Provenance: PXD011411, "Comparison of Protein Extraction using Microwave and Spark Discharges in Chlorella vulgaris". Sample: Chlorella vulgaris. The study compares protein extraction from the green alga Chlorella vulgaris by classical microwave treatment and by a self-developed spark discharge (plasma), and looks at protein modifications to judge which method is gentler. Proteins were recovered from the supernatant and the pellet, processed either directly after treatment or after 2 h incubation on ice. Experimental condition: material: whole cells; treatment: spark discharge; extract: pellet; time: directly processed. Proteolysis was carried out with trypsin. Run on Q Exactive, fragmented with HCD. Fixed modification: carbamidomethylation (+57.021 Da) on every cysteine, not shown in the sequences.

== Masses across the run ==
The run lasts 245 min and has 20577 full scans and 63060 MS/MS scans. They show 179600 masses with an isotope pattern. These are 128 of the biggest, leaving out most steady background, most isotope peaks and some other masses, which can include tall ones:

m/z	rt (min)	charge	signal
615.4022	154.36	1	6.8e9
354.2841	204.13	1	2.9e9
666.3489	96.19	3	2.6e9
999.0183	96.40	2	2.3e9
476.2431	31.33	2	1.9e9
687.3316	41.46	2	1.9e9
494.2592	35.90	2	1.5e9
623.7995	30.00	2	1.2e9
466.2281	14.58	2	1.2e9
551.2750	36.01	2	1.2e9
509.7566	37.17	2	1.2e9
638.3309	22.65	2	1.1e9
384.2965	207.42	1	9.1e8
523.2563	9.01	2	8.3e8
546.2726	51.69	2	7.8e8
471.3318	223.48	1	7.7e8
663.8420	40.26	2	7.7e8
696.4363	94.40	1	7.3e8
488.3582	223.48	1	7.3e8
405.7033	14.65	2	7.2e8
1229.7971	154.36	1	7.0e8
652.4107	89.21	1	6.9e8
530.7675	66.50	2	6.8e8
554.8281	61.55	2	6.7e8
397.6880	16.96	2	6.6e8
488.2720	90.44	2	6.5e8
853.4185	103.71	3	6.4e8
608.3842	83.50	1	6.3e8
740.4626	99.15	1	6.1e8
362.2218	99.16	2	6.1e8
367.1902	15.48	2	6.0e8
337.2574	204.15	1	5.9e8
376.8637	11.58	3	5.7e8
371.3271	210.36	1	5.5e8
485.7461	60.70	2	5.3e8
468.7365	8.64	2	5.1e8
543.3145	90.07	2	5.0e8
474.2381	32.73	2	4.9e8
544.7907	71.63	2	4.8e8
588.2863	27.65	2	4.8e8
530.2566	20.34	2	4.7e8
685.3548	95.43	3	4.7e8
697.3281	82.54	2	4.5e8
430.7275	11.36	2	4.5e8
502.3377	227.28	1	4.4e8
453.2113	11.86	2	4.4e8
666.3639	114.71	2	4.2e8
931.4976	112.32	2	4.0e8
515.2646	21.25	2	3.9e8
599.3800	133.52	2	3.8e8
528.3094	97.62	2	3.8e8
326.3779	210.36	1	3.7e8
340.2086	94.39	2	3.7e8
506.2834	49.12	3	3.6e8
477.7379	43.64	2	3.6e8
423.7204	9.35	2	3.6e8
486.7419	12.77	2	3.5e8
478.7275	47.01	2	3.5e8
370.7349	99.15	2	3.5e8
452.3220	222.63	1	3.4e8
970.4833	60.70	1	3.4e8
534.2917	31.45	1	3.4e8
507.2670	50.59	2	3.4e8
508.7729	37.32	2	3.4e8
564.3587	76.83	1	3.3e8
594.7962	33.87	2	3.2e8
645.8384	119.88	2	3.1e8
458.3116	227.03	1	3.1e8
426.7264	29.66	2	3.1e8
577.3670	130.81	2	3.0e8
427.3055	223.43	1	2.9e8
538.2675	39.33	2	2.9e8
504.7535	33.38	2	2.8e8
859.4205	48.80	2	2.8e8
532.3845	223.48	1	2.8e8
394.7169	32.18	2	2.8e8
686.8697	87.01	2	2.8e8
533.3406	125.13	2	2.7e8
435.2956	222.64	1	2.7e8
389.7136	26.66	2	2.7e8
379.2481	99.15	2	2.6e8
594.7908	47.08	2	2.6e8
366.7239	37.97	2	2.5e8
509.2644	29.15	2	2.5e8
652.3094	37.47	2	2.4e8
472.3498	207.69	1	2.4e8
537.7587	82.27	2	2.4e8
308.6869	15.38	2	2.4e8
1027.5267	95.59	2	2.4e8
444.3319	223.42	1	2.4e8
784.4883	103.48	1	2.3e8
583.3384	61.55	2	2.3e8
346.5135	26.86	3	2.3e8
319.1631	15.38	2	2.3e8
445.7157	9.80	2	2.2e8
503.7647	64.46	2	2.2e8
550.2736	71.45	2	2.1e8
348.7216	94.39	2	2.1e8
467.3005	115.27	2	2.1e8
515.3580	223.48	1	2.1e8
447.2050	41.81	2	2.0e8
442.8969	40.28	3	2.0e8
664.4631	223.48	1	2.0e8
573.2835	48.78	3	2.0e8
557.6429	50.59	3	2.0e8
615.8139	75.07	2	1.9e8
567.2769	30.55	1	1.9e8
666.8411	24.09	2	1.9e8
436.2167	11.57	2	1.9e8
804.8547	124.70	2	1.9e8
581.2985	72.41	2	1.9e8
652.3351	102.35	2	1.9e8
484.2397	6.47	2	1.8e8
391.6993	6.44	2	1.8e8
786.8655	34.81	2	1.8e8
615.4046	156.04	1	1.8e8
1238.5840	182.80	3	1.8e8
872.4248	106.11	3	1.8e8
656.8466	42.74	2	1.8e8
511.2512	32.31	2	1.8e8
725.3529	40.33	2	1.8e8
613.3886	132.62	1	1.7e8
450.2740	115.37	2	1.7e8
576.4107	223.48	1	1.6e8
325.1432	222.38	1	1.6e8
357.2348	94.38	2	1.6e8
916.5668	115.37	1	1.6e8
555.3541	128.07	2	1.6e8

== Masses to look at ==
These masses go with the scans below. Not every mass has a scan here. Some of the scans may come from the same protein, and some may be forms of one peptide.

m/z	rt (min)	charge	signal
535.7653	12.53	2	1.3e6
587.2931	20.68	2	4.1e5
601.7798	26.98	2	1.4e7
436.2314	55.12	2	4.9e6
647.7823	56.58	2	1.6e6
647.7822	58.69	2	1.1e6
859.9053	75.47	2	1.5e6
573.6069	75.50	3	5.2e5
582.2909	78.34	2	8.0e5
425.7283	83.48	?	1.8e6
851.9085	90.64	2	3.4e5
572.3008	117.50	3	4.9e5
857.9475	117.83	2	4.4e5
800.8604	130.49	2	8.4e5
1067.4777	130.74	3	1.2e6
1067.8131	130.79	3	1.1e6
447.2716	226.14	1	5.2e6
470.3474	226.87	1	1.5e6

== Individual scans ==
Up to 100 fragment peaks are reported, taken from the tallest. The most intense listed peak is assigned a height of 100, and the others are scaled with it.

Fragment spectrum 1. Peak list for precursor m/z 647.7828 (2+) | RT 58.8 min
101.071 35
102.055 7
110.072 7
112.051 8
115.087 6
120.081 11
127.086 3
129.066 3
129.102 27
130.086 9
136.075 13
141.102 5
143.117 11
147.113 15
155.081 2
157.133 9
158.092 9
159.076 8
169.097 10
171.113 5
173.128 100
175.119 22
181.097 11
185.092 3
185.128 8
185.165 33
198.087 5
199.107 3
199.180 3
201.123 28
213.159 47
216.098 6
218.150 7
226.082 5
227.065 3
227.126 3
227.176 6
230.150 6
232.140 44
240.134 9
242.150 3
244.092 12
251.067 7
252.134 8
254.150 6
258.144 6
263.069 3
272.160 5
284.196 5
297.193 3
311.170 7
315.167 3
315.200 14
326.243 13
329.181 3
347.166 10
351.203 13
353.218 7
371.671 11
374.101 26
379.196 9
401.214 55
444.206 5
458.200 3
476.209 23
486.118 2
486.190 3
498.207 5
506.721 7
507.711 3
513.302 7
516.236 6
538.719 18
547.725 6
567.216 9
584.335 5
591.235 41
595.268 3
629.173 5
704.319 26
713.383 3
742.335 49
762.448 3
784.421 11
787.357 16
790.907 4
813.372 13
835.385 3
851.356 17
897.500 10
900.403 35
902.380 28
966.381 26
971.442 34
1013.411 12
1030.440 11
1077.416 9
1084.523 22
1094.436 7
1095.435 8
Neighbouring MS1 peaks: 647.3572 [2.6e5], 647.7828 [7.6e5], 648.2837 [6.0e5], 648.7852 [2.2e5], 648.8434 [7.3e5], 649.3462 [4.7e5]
Candidate peptides:
- SLQDM[+15.9949]LDEDGR [very strong]
Assignments: {"y_1+": 175.12, "y_2+": 232.14, "y_3+": 347.17, "y_4+": 476.21, "y_7+": 851.36, "y_8+": 966.38, "y_9+": 1094.44, "y_9++": 547.73, "b_2+": 201.12, "b_3+": 329.18, "b_4+": 444.21, "b_6+": 704.32, "y_1-NH3+": 158.09, "y_4-H2O+": 458.20, "y_7-CH4SO+": 787.36, "y_8-CH4SO+": 902.38, "y_9-CH4SO+": 1030.44, "y_9-NH3+": 1077.42, "y_9-H2O++": 538.72, "b_3-H2O+": 311.17, "a_2+": 173.13, "Imm-Q": 101.07, "Imm-E": 102.06, "y_9+ iso1": 1095.44}

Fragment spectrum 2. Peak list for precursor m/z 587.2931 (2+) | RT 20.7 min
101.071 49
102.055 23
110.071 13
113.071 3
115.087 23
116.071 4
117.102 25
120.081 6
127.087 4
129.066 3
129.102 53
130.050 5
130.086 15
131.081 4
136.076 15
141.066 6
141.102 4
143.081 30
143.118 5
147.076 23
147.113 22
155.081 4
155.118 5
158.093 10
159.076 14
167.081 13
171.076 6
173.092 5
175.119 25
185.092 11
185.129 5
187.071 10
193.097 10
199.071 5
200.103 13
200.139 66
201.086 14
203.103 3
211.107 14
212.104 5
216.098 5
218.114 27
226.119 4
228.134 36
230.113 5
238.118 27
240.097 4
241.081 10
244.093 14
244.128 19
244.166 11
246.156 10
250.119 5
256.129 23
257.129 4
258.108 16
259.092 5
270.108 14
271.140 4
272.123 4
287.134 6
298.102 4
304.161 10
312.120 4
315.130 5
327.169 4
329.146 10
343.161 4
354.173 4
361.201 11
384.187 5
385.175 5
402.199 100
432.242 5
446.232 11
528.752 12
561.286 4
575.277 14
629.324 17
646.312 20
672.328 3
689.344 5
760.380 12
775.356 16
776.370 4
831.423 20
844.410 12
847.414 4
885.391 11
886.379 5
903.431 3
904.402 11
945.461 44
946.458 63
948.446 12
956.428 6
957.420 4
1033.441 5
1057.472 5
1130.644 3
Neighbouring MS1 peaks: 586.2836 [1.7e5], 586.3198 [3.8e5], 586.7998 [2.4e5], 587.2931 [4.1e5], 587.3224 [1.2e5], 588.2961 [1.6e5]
Candidate peptides:
- EGGVAATPASEGK [weak]
Assignments: {"y_1+": 147.11, "y_7+": 689.34, "y_8+": 760.38, "y_9+": 831.42, "b_2+": 187.07, "b_3+": 244.09, "b_4+": 343.16, "y_1-H2O+": 129.10, "y_1-NH3+": 130.09, "y_4-H2O+": 402.20, "a_1+": 102.06, "a_2+": 159.08, "a_3+": 216.10}

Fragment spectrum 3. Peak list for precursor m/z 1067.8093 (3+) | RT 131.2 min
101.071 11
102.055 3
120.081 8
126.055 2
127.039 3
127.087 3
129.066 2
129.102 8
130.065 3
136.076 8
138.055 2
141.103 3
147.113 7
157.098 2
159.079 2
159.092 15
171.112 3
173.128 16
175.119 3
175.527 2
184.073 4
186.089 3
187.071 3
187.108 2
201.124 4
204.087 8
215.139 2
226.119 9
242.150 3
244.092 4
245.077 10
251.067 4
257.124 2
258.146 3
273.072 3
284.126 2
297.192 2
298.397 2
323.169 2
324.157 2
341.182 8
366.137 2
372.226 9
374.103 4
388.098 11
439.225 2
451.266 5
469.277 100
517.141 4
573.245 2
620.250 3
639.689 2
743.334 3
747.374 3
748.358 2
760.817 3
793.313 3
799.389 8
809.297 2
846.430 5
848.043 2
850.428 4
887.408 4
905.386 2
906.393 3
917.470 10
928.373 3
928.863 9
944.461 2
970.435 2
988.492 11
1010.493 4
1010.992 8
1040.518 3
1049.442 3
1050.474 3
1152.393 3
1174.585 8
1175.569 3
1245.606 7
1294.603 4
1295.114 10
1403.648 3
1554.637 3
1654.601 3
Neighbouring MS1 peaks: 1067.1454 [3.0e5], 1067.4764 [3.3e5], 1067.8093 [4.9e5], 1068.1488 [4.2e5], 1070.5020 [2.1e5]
Candidate peptides:
- SLQDM[+15.9949]LDEDGRDYGEDVAWAAVYDPPQK picked at isotope +2 [strong]
Assignments: {"y_1+": 147.11, "y_3+": 372.23, "y_4+": 469.28, "y_6+": 747.37, "y_7+": 846.43, "y_8+": 917.47, "y_9+": 988.49, "y_10+": 1174.59, "y_11+": 1245.61, "b_2+": 201.12, "b_13+": 1554.64, "b_16++": 928.37, "y_1-H2O+": 129.10, "y_2-NH3+": 258.15, "y_4-H2O+": 451.27, "b_5-H2O+": 573.25, "a_2+": 173.13, "int VA": 171.11, "int GE": 187.07, "int PQ": 226.12, "int LQ": 242.15, "int QD": 244.09, "int DE": 245.08, "int PPQ": 323.17, "Imm-Q": 101.07, "Imm-E": 102.06, "Imm-Y": 136.08, "Imm-W": 159.09}

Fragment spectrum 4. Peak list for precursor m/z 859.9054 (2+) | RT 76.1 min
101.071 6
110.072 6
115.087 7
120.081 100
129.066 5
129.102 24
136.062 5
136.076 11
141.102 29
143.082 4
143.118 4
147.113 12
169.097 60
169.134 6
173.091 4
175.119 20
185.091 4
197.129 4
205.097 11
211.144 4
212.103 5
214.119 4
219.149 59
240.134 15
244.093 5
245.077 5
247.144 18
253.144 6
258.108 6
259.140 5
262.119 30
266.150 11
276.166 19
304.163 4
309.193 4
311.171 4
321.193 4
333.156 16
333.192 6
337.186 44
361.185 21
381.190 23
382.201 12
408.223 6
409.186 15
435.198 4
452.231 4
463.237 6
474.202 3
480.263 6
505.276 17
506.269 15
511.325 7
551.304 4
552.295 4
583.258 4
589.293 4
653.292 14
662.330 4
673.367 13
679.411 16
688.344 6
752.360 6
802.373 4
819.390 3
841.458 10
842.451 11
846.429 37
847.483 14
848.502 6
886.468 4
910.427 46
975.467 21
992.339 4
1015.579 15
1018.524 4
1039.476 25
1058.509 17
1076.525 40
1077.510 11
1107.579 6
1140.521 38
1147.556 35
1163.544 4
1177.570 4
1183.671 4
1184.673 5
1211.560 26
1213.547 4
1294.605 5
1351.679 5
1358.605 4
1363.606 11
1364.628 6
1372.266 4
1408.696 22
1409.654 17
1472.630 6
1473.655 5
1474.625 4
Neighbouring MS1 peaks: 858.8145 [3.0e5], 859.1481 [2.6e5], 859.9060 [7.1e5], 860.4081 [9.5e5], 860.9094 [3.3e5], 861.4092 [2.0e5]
Candidate peptides:
- VFGGFATEGTVM[+15.9949]TETR [very strong]
Assignments: {"y_1+": 175.12, "y_2+": 276.17, "y_5+": 653.29, "y_6+": 752.36, "y_8+": 910.43, "y_9+": 1039.48, "y_10+": 1140.52, "y_11+": 1211.56, "y_12+": 1358.61, "b_2+": 247.14, "b_3+": 304.16, "b_4+": 361.19, "b_12+": 1213.55, "y_2-NH3+": 259.14, "y_5-CH4SO+": 589.29, "y_8-CH4SO+": 846.43, "y_9-CH4SO+": 975.47, "y_10-CH4SO+": 1076.53, "y_11-CH4SO+": 1147.56, "b_7-H2O+": 662.33, "a_2+": 219.15, "a_4+": 333.19, "int FGG": 262.12, "int GGFA": 333.16, "int FGGF": 409.19, "Imm-F": 120.08}

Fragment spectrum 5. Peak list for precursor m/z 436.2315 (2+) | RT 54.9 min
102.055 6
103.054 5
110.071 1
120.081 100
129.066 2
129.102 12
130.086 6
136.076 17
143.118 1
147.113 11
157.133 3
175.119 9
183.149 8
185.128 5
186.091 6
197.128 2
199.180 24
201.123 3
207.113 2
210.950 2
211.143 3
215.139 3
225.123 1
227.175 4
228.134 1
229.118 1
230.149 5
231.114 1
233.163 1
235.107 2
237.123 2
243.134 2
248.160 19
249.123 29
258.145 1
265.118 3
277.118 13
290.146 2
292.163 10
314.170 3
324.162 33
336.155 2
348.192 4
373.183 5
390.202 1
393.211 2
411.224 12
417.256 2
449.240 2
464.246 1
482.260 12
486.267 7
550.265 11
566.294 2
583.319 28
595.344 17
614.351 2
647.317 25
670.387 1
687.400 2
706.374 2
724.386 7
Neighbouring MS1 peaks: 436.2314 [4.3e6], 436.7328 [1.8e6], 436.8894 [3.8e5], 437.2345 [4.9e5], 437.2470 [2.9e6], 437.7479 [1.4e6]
Candidate peptides:
- FEIAYTK [very strong]
Assignments: {"y_1+": 147.11, "y_2+": 248.16, "y_3+": 411.22, "y_4+": 482.26, "y_5+": 595.34, "y_6+": 724.39, "b_2+": 277.12, "b_3+": 390.20, "y_1-H2O+": 129.10, "y_1-NH3+": 130.09, "y_2-H2O+": 230.15, "y_3-H2O+": 393.21, "y_4-H2O+": 464.25, "y_6-H2O+": 706.37, "a_2+": 249.12, "int IA-CO": 157.13, "int IA": 185.13, "int AY-CO": 207.11, "int EI-CO": 215.14, "int EI-H2O": 225.12, "int AY": 235.11, "int YT-CO": 237.12, "int EI": 243.13, "int YT": 265.12, "int EIA": 314.17, "int AYT": 336.16, "int IAY": 348.19, "int IAYT": 449.24, "Imm-E": 102.06, "Imm-F": 120.08, "Imm-Y": 136.08}

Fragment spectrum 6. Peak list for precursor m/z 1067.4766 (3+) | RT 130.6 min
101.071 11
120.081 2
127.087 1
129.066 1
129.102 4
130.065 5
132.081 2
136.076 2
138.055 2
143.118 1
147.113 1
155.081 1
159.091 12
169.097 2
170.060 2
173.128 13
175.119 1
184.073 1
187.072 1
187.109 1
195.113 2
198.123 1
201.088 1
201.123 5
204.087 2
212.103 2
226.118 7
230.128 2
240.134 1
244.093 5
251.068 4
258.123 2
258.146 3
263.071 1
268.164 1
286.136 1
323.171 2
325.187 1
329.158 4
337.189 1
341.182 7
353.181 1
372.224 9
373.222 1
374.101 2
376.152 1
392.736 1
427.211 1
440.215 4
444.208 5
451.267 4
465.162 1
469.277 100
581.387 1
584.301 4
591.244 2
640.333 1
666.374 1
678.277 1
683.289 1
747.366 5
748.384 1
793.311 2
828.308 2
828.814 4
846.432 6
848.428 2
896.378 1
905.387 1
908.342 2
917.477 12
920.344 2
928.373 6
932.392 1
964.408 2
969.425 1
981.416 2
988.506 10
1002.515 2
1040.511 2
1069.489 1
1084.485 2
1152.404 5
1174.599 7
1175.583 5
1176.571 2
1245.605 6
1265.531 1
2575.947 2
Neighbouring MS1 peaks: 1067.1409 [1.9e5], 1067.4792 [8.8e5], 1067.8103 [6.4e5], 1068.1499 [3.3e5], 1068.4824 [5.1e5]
Candidate peptides:
- SLQDM[+15.9949]LDEDGRDYGEDVAWAAVYDPPQK picked at isotope +1 [very strong]
Assignments: {"y_1+": 147.11, "y_3+": 372.22, "y_4+": 469.28, "y_5+": 584.30, "y_6+": 747.37, "y_7+": 846.43, "y_8+": 917.48, "y_9+": 988.51, "y_10+": 1174.60, "y_11+": 1245.61, "y_18++": 1040.51, "b_2+": 201.12, "b_4+": 444.21, "b_5+": 591.24, "b_16++": 928.37, "y_1-H2O+": 129.10, "y_2-NH3+": 258.15, "y_4-H2O+": 451.27, "b_6-CH4SO+": 640.33, "a_2+": 173.13, "int GE": 187.07, "int PP": 195.11, "int PQ-CO": 198.12, "int PQ": 226.12, "int AW-CO": 230.13, "int QD": 244.09, "int AW": 258.12, "int DM[+15.9949]": 263.07, "int PPQ": 323.17, "int DGR": 329.16, "int DM[+15.9949]L": 376.15, "int DYGE": 465.16, "Imm-Q": 101.07, "Imm-Y": 136.08, "Imm-W": 159.09}

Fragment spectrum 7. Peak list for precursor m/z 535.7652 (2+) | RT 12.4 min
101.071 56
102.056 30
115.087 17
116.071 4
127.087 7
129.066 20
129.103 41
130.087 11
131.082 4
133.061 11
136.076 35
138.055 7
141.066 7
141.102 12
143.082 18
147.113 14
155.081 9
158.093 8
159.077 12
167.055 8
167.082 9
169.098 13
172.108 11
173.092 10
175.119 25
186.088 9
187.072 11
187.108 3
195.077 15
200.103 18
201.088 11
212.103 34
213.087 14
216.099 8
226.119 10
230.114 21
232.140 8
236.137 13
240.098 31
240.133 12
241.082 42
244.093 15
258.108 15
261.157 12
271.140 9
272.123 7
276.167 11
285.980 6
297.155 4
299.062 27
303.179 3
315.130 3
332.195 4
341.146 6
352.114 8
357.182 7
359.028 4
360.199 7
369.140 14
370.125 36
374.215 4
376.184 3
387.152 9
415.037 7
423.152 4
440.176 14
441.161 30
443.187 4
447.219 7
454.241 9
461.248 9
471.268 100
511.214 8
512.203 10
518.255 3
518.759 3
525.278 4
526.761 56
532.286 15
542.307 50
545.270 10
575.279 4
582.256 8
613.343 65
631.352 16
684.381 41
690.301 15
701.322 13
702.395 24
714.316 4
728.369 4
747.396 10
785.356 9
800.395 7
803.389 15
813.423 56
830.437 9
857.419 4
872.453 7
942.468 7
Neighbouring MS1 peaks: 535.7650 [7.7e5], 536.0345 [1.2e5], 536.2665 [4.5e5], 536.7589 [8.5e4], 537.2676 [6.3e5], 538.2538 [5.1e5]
Candidate peptides:
- QEEAAAPAAGR [very strong]
Assignments: {"y_1+": 175.12, "y_2+": 232.14, "y_3+": 303.18, "y_4+": 374.22, "y_5+": 471.27, "y_5++": 236.14, "y_6+": 542.31, "y_7+": 613.34, "y_8+": 684.38, "y_9+": 813.42, "y_10+": 942.47, "b_2+": 258.11, "b_3+": 387.15, "y_1-NH3+": 158.09, "y_5-NH3+": 454.24, "y_6-NH3+": 525.28, "b_2-H2O+": 240.10, "b_2-NH3+": 241.08, "b_3-H2O+": 369.14, "b_3-NH3+": 370.13, "b_4-H2O+": 440.18, "b_4-NH3+": 441.16, "b_5-H2O+": 511.21, "b_5-NH3+": 512.20, "b_6-H2O+": 582.26, "a_1+": 101.07, "a_2+": 230.11, "p-H2O++": 526.76, "int AA-CO": 115.09, "int AG": 129.07, "int AP-CO": 141.10, "int AA": 143.08, "int AP": 169.10, "int EA-CO": 173.09, "int AAG": 200.10, "int EA": 201.09, "int AAP": 240.13, "int EAA": 272.12, "int PAAG": 297.16, "Imm-E": 102.06}

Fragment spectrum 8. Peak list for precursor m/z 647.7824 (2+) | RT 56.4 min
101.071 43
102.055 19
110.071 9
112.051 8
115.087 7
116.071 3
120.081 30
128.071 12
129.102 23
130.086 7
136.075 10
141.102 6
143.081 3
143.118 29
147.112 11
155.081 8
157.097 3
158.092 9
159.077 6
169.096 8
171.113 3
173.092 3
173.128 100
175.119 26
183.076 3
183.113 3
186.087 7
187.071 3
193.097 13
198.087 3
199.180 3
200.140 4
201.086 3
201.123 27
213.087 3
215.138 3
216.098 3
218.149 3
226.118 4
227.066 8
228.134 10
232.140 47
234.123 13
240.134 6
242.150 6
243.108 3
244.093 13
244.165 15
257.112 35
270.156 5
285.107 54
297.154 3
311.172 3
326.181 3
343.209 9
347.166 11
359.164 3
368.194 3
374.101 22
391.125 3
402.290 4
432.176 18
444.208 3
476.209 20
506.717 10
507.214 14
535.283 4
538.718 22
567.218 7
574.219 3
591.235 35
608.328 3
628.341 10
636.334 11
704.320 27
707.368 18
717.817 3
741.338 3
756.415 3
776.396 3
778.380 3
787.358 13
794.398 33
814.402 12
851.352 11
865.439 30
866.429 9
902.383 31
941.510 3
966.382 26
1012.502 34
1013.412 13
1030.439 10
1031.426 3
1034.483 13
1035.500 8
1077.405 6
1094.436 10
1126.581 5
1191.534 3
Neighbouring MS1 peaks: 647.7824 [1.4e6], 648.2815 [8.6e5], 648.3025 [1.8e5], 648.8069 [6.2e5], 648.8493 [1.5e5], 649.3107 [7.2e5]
The same precursor as scan 1, but 2 min earlier. Shared peaks include that scan's b_6+, y_1+, y_2+, y_3+, y_4+, y_7+, y_8+ and y_9+.
Candidate peptides:
- SLQDM[+15.9949]LDEDGR [very strong]
Assignments: {"y_1+": 175.12, "y_2+": 232.14, "y_3+": 347.17, "y_4+": 476.21, "y_7+": 851.35, "y_8+": 966.38, "y_9+": 1094.44, "b_2+": 201.12, "b_4+": 444.21, "b_6+": 704.32, "y_1-NH3+": 158.09, "y_7-CH4SO+": 787.36, "y_8-CH4SO+": 902.38, "y_9-CH4SO+": 1030.44, "y_9-NH3+": 1077.41, "y_9-H2O++": 538.72, "b_2-H2O+": 183.11, "b_3-H2O+": 311.17, "b_5-NH3+": 574.22, "a_2+": 173.13, "int QDM[+15.9949]": 391.13, "Imm-Q": 101.07, "Imm-E": 102.06}

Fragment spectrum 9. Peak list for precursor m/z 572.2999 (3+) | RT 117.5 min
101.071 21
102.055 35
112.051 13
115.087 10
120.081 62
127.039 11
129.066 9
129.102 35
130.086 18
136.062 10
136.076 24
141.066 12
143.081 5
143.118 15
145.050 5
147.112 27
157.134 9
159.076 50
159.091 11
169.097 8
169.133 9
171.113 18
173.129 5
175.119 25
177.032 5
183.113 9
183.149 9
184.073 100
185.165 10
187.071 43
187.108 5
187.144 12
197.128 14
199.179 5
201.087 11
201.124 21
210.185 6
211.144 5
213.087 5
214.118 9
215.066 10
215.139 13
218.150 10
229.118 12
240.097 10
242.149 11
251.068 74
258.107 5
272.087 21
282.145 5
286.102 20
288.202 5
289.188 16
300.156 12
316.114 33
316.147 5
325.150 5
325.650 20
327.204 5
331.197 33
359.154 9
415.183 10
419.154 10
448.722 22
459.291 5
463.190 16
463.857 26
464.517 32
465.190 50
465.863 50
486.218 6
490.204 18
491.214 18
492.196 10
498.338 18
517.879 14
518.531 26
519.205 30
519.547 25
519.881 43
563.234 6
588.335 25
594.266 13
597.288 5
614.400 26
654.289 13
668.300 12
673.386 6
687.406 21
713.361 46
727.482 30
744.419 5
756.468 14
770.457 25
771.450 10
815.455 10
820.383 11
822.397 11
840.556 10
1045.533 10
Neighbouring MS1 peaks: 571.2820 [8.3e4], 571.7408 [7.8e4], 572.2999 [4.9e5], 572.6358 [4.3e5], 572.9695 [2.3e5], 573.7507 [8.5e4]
Candidate peptides:
- DAEVAALTEQVEAVAAK [very strong]
Assignments: {"y_1+": 147.11, "y_2+": 218.15, "y_3+": 289.19, "y_5+": 459.29, "y_6+": 588.34, "y_7+": 687.41, "y_8+": 815.46, "b_2+": 187.07, "b_3+": 316.11, "b_4+": 415.18, "b_5+": 486.22, "y_1-H2O+": 129.10, "y_1-NH3+": 130.09, "y_2-NH3+": 201.12, "a_2+": 159.08, "Imm-Q": 101.07, "Imm-E": 102.06}

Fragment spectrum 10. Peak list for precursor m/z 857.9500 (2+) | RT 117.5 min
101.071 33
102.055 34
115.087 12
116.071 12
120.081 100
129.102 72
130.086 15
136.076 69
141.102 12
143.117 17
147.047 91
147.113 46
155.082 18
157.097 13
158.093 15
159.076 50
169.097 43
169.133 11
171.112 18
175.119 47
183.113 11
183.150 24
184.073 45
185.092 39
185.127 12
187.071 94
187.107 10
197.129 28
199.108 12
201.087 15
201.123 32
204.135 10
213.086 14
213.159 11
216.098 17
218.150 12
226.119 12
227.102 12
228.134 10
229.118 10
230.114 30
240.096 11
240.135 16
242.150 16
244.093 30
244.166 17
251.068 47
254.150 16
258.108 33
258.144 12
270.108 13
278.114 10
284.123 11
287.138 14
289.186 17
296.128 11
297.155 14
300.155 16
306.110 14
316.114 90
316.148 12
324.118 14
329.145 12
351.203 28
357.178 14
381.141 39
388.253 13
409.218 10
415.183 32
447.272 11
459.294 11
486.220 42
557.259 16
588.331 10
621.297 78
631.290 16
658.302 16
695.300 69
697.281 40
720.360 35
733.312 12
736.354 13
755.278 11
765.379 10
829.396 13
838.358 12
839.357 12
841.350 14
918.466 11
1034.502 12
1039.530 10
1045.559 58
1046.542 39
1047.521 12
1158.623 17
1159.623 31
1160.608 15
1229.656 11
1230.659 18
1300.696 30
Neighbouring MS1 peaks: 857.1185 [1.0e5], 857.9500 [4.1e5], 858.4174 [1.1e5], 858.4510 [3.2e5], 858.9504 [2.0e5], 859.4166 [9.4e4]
Same neutral mass as scan 9, in a different charge state and at about the same time. Shared peaks include that scan's b_3+, b_4+, b_5+, y_1+, y_2+, y_3+, y_5+ and y_6+.
Candidate peptides:
- DAEVAALTEQVEAVAAK [very strong]
Assignments: {"y_1+": 147.11, "y_2+": 218.15, "y_3+": 289.19, "y_4+": 388.25, "y_5+": 459.29, "y_6+": 588.33, "y_10+": 1045.56, "y_11+": 1158.62, "y_12+": 1229.66, "y_13+": 1300.70, "b_2+": 187.07, "b_3+": 316.11, "b_4+": 415.18, "b_5+": 486.22, "b_6+": 557.26, "y_1-H2O+": 129.10, "y_1-NH3+": 130.09, "y_2-NH3+": 201.12, "a_2+": 159.08, "int VAA": 242.15, "int AEV": 300.16, "int EQV": 357.18, "Imm-Q": 101.07, "Imm-E": 102.06}

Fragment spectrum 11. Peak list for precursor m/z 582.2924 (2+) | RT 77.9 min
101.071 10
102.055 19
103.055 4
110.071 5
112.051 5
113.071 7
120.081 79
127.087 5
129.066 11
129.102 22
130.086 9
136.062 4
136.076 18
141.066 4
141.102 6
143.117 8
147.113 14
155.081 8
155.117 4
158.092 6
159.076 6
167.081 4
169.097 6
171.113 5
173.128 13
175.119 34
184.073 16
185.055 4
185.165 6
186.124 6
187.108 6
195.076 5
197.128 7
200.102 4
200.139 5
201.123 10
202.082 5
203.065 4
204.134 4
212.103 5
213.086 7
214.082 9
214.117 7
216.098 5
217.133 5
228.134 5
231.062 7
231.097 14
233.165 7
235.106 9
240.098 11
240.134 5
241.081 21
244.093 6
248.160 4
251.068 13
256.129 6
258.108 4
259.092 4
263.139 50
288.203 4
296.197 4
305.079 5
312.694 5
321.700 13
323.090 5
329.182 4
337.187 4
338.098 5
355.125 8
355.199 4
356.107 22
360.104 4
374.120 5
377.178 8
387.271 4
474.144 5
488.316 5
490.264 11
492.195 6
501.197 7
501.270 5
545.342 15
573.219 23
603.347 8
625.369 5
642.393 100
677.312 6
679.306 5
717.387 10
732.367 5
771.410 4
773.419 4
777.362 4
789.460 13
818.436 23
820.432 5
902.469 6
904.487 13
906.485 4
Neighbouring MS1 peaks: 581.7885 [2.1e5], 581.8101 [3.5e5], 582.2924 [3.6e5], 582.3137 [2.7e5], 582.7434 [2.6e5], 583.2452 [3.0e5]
Candidate peptides: no peptide assigned

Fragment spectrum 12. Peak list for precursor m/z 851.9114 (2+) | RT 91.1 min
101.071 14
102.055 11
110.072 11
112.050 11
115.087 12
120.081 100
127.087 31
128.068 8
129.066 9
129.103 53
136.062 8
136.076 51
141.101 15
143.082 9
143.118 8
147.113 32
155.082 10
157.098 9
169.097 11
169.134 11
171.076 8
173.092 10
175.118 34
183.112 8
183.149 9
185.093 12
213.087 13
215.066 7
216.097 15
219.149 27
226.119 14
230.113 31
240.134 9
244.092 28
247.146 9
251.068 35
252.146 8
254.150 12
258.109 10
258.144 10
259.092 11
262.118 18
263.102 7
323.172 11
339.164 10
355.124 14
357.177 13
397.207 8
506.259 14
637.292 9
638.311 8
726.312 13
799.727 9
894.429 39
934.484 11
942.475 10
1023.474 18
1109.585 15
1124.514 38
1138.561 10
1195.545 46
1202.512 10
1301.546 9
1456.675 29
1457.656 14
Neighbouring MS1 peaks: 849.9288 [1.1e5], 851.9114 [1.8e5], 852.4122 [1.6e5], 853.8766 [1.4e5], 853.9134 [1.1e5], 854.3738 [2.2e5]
Compared with scan 4, this peptide measures about 15.99 Da lighter. Recurring here: that scan's b_2+ and y_1+. Shifted by that mass: that scan's y_5+ to 637.29, y_8+ to 894.43, y_9+ to 1023.47, y_10+ to 1124.51.
Candidate peptides:
- VFGGFATEGTVMTETR [very strong]
Assignments: {"y_1+": 175.12, "y_4+": 506.26, "y_5+": 637.29, "y_8+": 894.43, "y_9+": 1023.47, "y_10+": 1124.51, "y_11+": 1195.55, "y_14+": 1456.68, "b_2+": 247.15, "a_2+": 219.15, "int GTV-H2O": 240.13, "int GTV": 258.14, "int FGG": 262.12, "Imm-E": 102.06, "Imm-F": 120.08}

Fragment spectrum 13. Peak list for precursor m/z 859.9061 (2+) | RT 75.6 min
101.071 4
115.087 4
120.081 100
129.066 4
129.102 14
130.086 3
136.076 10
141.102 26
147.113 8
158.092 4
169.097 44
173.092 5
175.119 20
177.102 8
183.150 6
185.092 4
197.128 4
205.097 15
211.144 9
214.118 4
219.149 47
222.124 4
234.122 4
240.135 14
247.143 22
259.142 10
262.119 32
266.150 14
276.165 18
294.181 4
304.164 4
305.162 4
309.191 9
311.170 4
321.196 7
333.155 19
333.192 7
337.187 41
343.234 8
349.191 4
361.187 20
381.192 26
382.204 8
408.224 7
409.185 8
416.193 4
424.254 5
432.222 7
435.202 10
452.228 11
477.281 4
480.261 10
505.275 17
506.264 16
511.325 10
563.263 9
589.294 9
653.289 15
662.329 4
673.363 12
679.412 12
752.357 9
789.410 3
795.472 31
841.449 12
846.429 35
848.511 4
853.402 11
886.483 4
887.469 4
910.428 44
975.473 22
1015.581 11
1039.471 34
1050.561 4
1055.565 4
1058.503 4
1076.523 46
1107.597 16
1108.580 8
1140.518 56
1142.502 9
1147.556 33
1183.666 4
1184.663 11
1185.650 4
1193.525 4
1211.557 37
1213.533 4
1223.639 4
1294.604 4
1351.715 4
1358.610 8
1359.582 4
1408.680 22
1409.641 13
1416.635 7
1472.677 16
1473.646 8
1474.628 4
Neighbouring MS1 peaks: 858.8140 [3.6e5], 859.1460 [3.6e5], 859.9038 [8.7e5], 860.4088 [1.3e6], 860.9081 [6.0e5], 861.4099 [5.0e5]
The same precursor as scan 4. Recurring here: that scan's y_2+, y_5+, y_6+, y_8+, y_9+, y_10+, y_11+ and y_12+.
Candidate peptides:
- VFGGFATEGTVM[+15.9949]TETR [very strong]
Assignments: {"y_1+": 175.12, "y_2+": 276.17, "y_5+": 653.29, "y_6+": 752.36, "y_7+": 853.40, "y_8+": 910.43, "y_9+": 1039.47, "y_10+": 1140.52, "y_11+": 1211.56, "y_12+": 1358.61, "y_14+": 1472.68, "b_2+": 247.14, "b_3+": 304.16, "b_4+": 361.19, "y_1-NH3+": 158.09, "y_2-NH3+": 259.14, "y_5-CH4SO+": 589.29, "y_7-CH4SO+": 789.41, "y_8-CH4SO+": 846.43, "y_9-CH4SO+": 975.47, "y_10-CH4SO+": 1076.52, "y_11-CH4SO+": 1147.56, "b_7-H2O+": 662.33, "a_2+": 219.15, "a_4+": 333.19, "int FGG": 262.12, "int GGFA": 333.16, "int FGGF": 409.19, "Imm-F": 120.08}

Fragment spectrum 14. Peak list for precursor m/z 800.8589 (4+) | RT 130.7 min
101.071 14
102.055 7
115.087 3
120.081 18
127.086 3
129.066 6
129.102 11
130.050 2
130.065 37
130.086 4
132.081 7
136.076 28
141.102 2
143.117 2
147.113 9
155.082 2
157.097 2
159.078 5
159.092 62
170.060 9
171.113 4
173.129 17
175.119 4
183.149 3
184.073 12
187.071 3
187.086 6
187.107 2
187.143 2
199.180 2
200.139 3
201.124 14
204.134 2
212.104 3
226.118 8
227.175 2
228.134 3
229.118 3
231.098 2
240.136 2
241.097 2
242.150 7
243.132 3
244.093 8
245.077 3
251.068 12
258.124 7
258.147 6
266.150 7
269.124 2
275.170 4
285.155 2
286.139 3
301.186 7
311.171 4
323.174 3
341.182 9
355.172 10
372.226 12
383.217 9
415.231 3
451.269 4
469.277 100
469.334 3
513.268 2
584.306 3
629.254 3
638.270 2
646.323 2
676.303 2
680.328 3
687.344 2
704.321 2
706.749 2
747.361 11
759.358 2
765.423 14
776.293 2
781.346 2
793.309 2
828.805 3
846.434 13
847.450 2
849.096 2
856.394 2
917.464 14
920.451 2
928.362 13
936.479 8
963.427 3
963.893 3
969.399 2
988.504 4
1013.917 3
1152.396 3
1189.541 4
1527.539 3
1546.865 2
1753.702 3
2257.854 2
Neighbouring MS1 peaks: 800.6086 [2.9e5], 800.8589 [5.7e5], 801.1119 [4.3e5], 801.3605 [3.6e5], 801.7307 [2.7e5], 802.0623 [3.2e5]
Candidate peptides:
- SLQDM[+15.9949]LDEDGRDYGEDVAWAAVYDPPQK picked at isotope +1 [strong]
Assignments: {"y_1+": 147.11, "y_2+": 275.17, "y_3+": 372.23, "y_4+": 469.28, "y_5+": 584.31, "y_6+": 747.36, "y_7+": 846.43, "y_8+": 917.46, "y_9+": 988.50, "b_2+": 201.12, "b_6+": 704.32, "b_16++": 928.36, "y_1-H2O+": 129.10, "y_1-NH3+": 130.09, "y_2-NH3+": 258.15, "b_3-H2O+": 311.17, "b_17-NH3++": 969.40, "a_2+": 173.13, "a_3+": 301.19, "int VA-CO": 143.12, "int GE-CO": 159.08, "int VA": 171.11, "int GE": 187.07, "int PQ": 226.12, "int LD": 229.12, "int LQ": 242.15, "int QD": 244.09, "int DE": 245.08, "int AW": 258.12, "int DVA": 286.14, "Imm-Q": 101.07, "Imm-E": 102.06, "Imm-Y": 136.08, "Imm-W": 159.09}

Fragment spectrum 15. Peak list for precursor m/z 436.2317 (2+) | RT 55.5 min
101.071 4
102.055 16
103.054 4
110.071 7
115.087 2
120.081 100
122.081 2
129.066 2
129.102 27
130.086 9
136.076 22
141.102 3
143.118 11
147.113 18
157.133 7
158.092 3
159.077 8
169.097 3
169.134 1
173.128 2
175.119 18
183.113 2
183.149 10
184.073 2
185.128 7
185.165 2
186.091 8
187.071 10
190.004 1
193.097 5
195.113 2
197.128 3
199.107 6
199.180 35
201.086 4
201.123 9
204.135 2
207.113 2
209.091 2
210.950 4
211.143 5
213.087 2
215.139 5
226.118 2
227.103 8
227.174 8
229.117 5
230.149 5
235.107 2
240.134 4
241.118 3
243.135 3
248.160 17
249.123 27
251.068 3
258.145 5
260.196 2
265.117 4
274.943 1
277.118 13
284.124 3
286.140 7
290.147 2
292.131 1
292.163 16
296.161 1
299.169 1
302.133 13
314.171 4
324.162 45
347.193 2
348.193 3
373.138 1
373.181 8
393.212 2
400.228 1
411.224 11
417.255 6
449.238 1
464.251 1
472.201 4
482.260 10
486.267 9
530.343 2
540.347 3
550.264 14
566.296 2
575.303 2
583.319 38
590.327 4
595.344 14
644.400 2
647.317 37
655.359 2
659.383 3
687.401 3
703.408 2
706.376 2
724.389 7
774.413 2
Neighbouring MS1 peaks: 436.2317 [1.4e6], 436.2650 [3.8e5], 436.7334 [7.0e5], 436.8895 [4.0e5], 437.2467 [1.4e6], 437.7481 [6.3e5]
The same precursor as scan 5. The peaks in common include that scan's b_2+, y_1+, y_2+, y_3+, y_4+, y_5+ and y_6+.
Candidate peptides:
- FEIAYTK [very strong]
Assignments: {"y_1+": 147.11, "y_2+": 248.16, "y_3+": 411.22, "y_4+": 482.26, "y_5+": 595.34, "y_6+": 724.39, "b_2+": 277.12, "y_1-H2O+": 129.10, "y_1-NH3+": 130.09, "y_2-H2O+": 230.15, "y_3-H2O+": 393.21, "y_4-H2O+": 464.25, "y_6-H2O+": 706.38, "a_2+": 249.12, "int EIA-H2O": 296.16, "int EIA": 314.17, "int IAY": 348.19, "int IAYT": 449.24, "Imm-E": 102.06, "Imm-F": 120.08, "Imm-Y": 136.08}

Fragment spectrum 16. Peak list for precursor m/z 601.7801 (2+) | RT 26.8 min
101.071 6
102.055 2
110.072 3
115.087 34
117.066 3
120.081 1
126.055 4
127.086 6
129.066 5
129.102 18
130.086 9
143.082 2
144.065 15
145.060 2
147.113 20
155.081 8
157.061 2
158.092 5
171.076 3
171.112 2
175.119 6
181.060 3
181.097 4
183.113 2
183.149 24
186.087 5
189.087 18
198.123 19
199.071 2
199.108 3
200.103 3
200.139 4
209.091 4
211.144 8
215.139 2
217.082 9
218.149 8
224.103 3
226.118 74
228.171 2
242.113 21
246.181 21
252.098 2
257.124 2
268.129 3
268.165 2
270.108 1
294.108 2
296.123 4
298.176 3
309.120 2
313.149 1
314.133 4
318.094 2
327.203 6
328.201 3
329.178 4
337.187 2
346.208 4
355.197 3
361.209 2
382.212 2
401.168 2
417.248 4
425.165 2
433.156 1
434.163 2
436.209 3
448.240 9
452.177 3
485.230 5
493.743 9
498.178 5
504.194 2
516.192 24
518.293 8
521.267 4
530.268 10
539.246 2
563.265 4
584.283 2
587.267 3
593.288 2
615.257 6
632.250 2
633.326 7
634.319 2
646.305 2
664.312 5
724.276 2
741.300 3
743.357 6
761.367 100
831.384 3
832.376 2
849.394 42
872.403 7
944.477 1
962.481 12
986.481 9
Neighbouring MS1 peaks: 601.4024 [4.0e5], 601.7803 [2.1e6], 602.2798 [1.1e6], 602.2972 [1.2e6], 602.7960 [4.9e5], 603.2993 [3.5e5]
Candidate peptides:
- DTPQPTDSDVK [very strong]
Assignments: {"y_1+": 147.11, "y_2+": 246.18, "y_3+": 361.21, "y_4+": 448.24, "y_5+": 563.27, "y_6+": 664.31, "y_7+": 761.37, "y_9+": 986.48, "y_9++": 493.74, "b_2+": 217.08, "b_3+": 314.13, "b_5+": 539.25, "y_1-H2O+": 129.10, "y_1-NH3+": 130.09, "y_2-H2O+": 228.17, "y_6-H2O+": 646.31, "y_7-H2O+": 743.36, "y_8-NH3+": 872.40, "y_8-H2O++": 436.21, "y_9-NH3++": 485.23, "b_2-H2O+": 199.07, "b_3-H2O+": 296.12, "b_4-NH3+": 425.17, "a_2+": 189.09, "int DSD": 318.09, "int PTDS": 401.17, "int PTDSD": 516.19, "int PTDSDV": 615.26, "Imm-Q": 101.07}

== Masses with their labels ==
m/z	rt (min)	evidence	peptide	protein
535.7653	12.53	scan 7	QEEAAAPAAGR	Epidermal growth factor receptor substrate 15 (A0A9D4TGY2)
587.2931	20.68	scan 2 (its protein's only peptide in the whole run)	EGGVAATPASEGK (only a guess)	RRM domain-containing protein (A0A9D4TX53), if the peptide is right (rests on one peptide)
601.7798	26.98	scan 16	DTPQPTDSDVK	SOUL heme-binding protein (A0A9D4Z261)
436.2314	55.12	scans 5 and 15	FEIAYTK	SOUL heme-binding protein (A0A9D4Z261)
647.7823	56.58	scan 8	SLQDM[+15.9949]LDEDGR	SOUL heme-binding protein (A0A9D4Z261)
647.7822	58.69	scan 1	SLQDM[+15.9949]LDEDGR	SOUL heme-binding protein (A0A9D4Z261)
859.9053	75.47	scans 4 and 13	VFGGFATEGTVM[+15.9949]TETR	SOUL heme-binding protein (A0A9D4Z261)
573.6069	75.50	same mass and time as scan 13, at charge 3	VFGGFATEGTVM[+15.9949]TETR	SOUL heme-binding protein (A0A9D4Z261)
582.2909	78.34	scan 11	not assigned	-
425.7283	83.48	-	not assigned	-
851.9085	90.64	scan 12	VFGGFATEGTVMTETR	SOUL heme-binding protein (A0A9D4Z261)
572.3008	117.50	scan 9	DAEVAALTEQVEAVAAK	Epidermal growth factor receptor substrate 15 (A0A9D4TGY2)
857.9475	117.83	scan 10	DAEVAALTEQVEAVAAK	Epidermal growth factor receptor substrate 15 (A0A9D4TGY2)
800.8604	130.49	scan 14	SLQDM[+15.9949]LDEDGRDYGEDVAWAAVYDPPQK picked at isotope +1	SOUL heme-binding protein (A0A9D4Z261)
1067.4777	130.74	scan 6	SLQDM[+15.9949]LDEDGRDYGEDVAWAAVYDPPQK picked at isotope +1	SOUL heme-binding protein (A0A9D4Z261)
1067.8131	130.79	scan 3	SLQDM[+15.9949]LDEDGRDYGEDVAWAAVYDPPQK picked at isotope +2	SOUL heme-binding protein (A0A9D4Z261)
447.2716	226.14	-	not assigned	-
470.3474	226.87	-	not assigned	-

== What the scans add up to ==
- Scans 1, 3, 4, 5, 6, 8, 12, 13, 14, 15 and 16: 5 peptides of SOUL heme-binding protein (D9Q98_000698, A0A9D4Z261). These scans cover residues 82-88, 144-154 and 167-210 of its 232 residues.
- Scans 7, 9 and 10: 2 peptides of Epidermal growth factor receptor substrate 15 (D9Q98_008936, A0A9D4TGY2). These scans cover residues 489-505 and 718-728 of its 879 residues.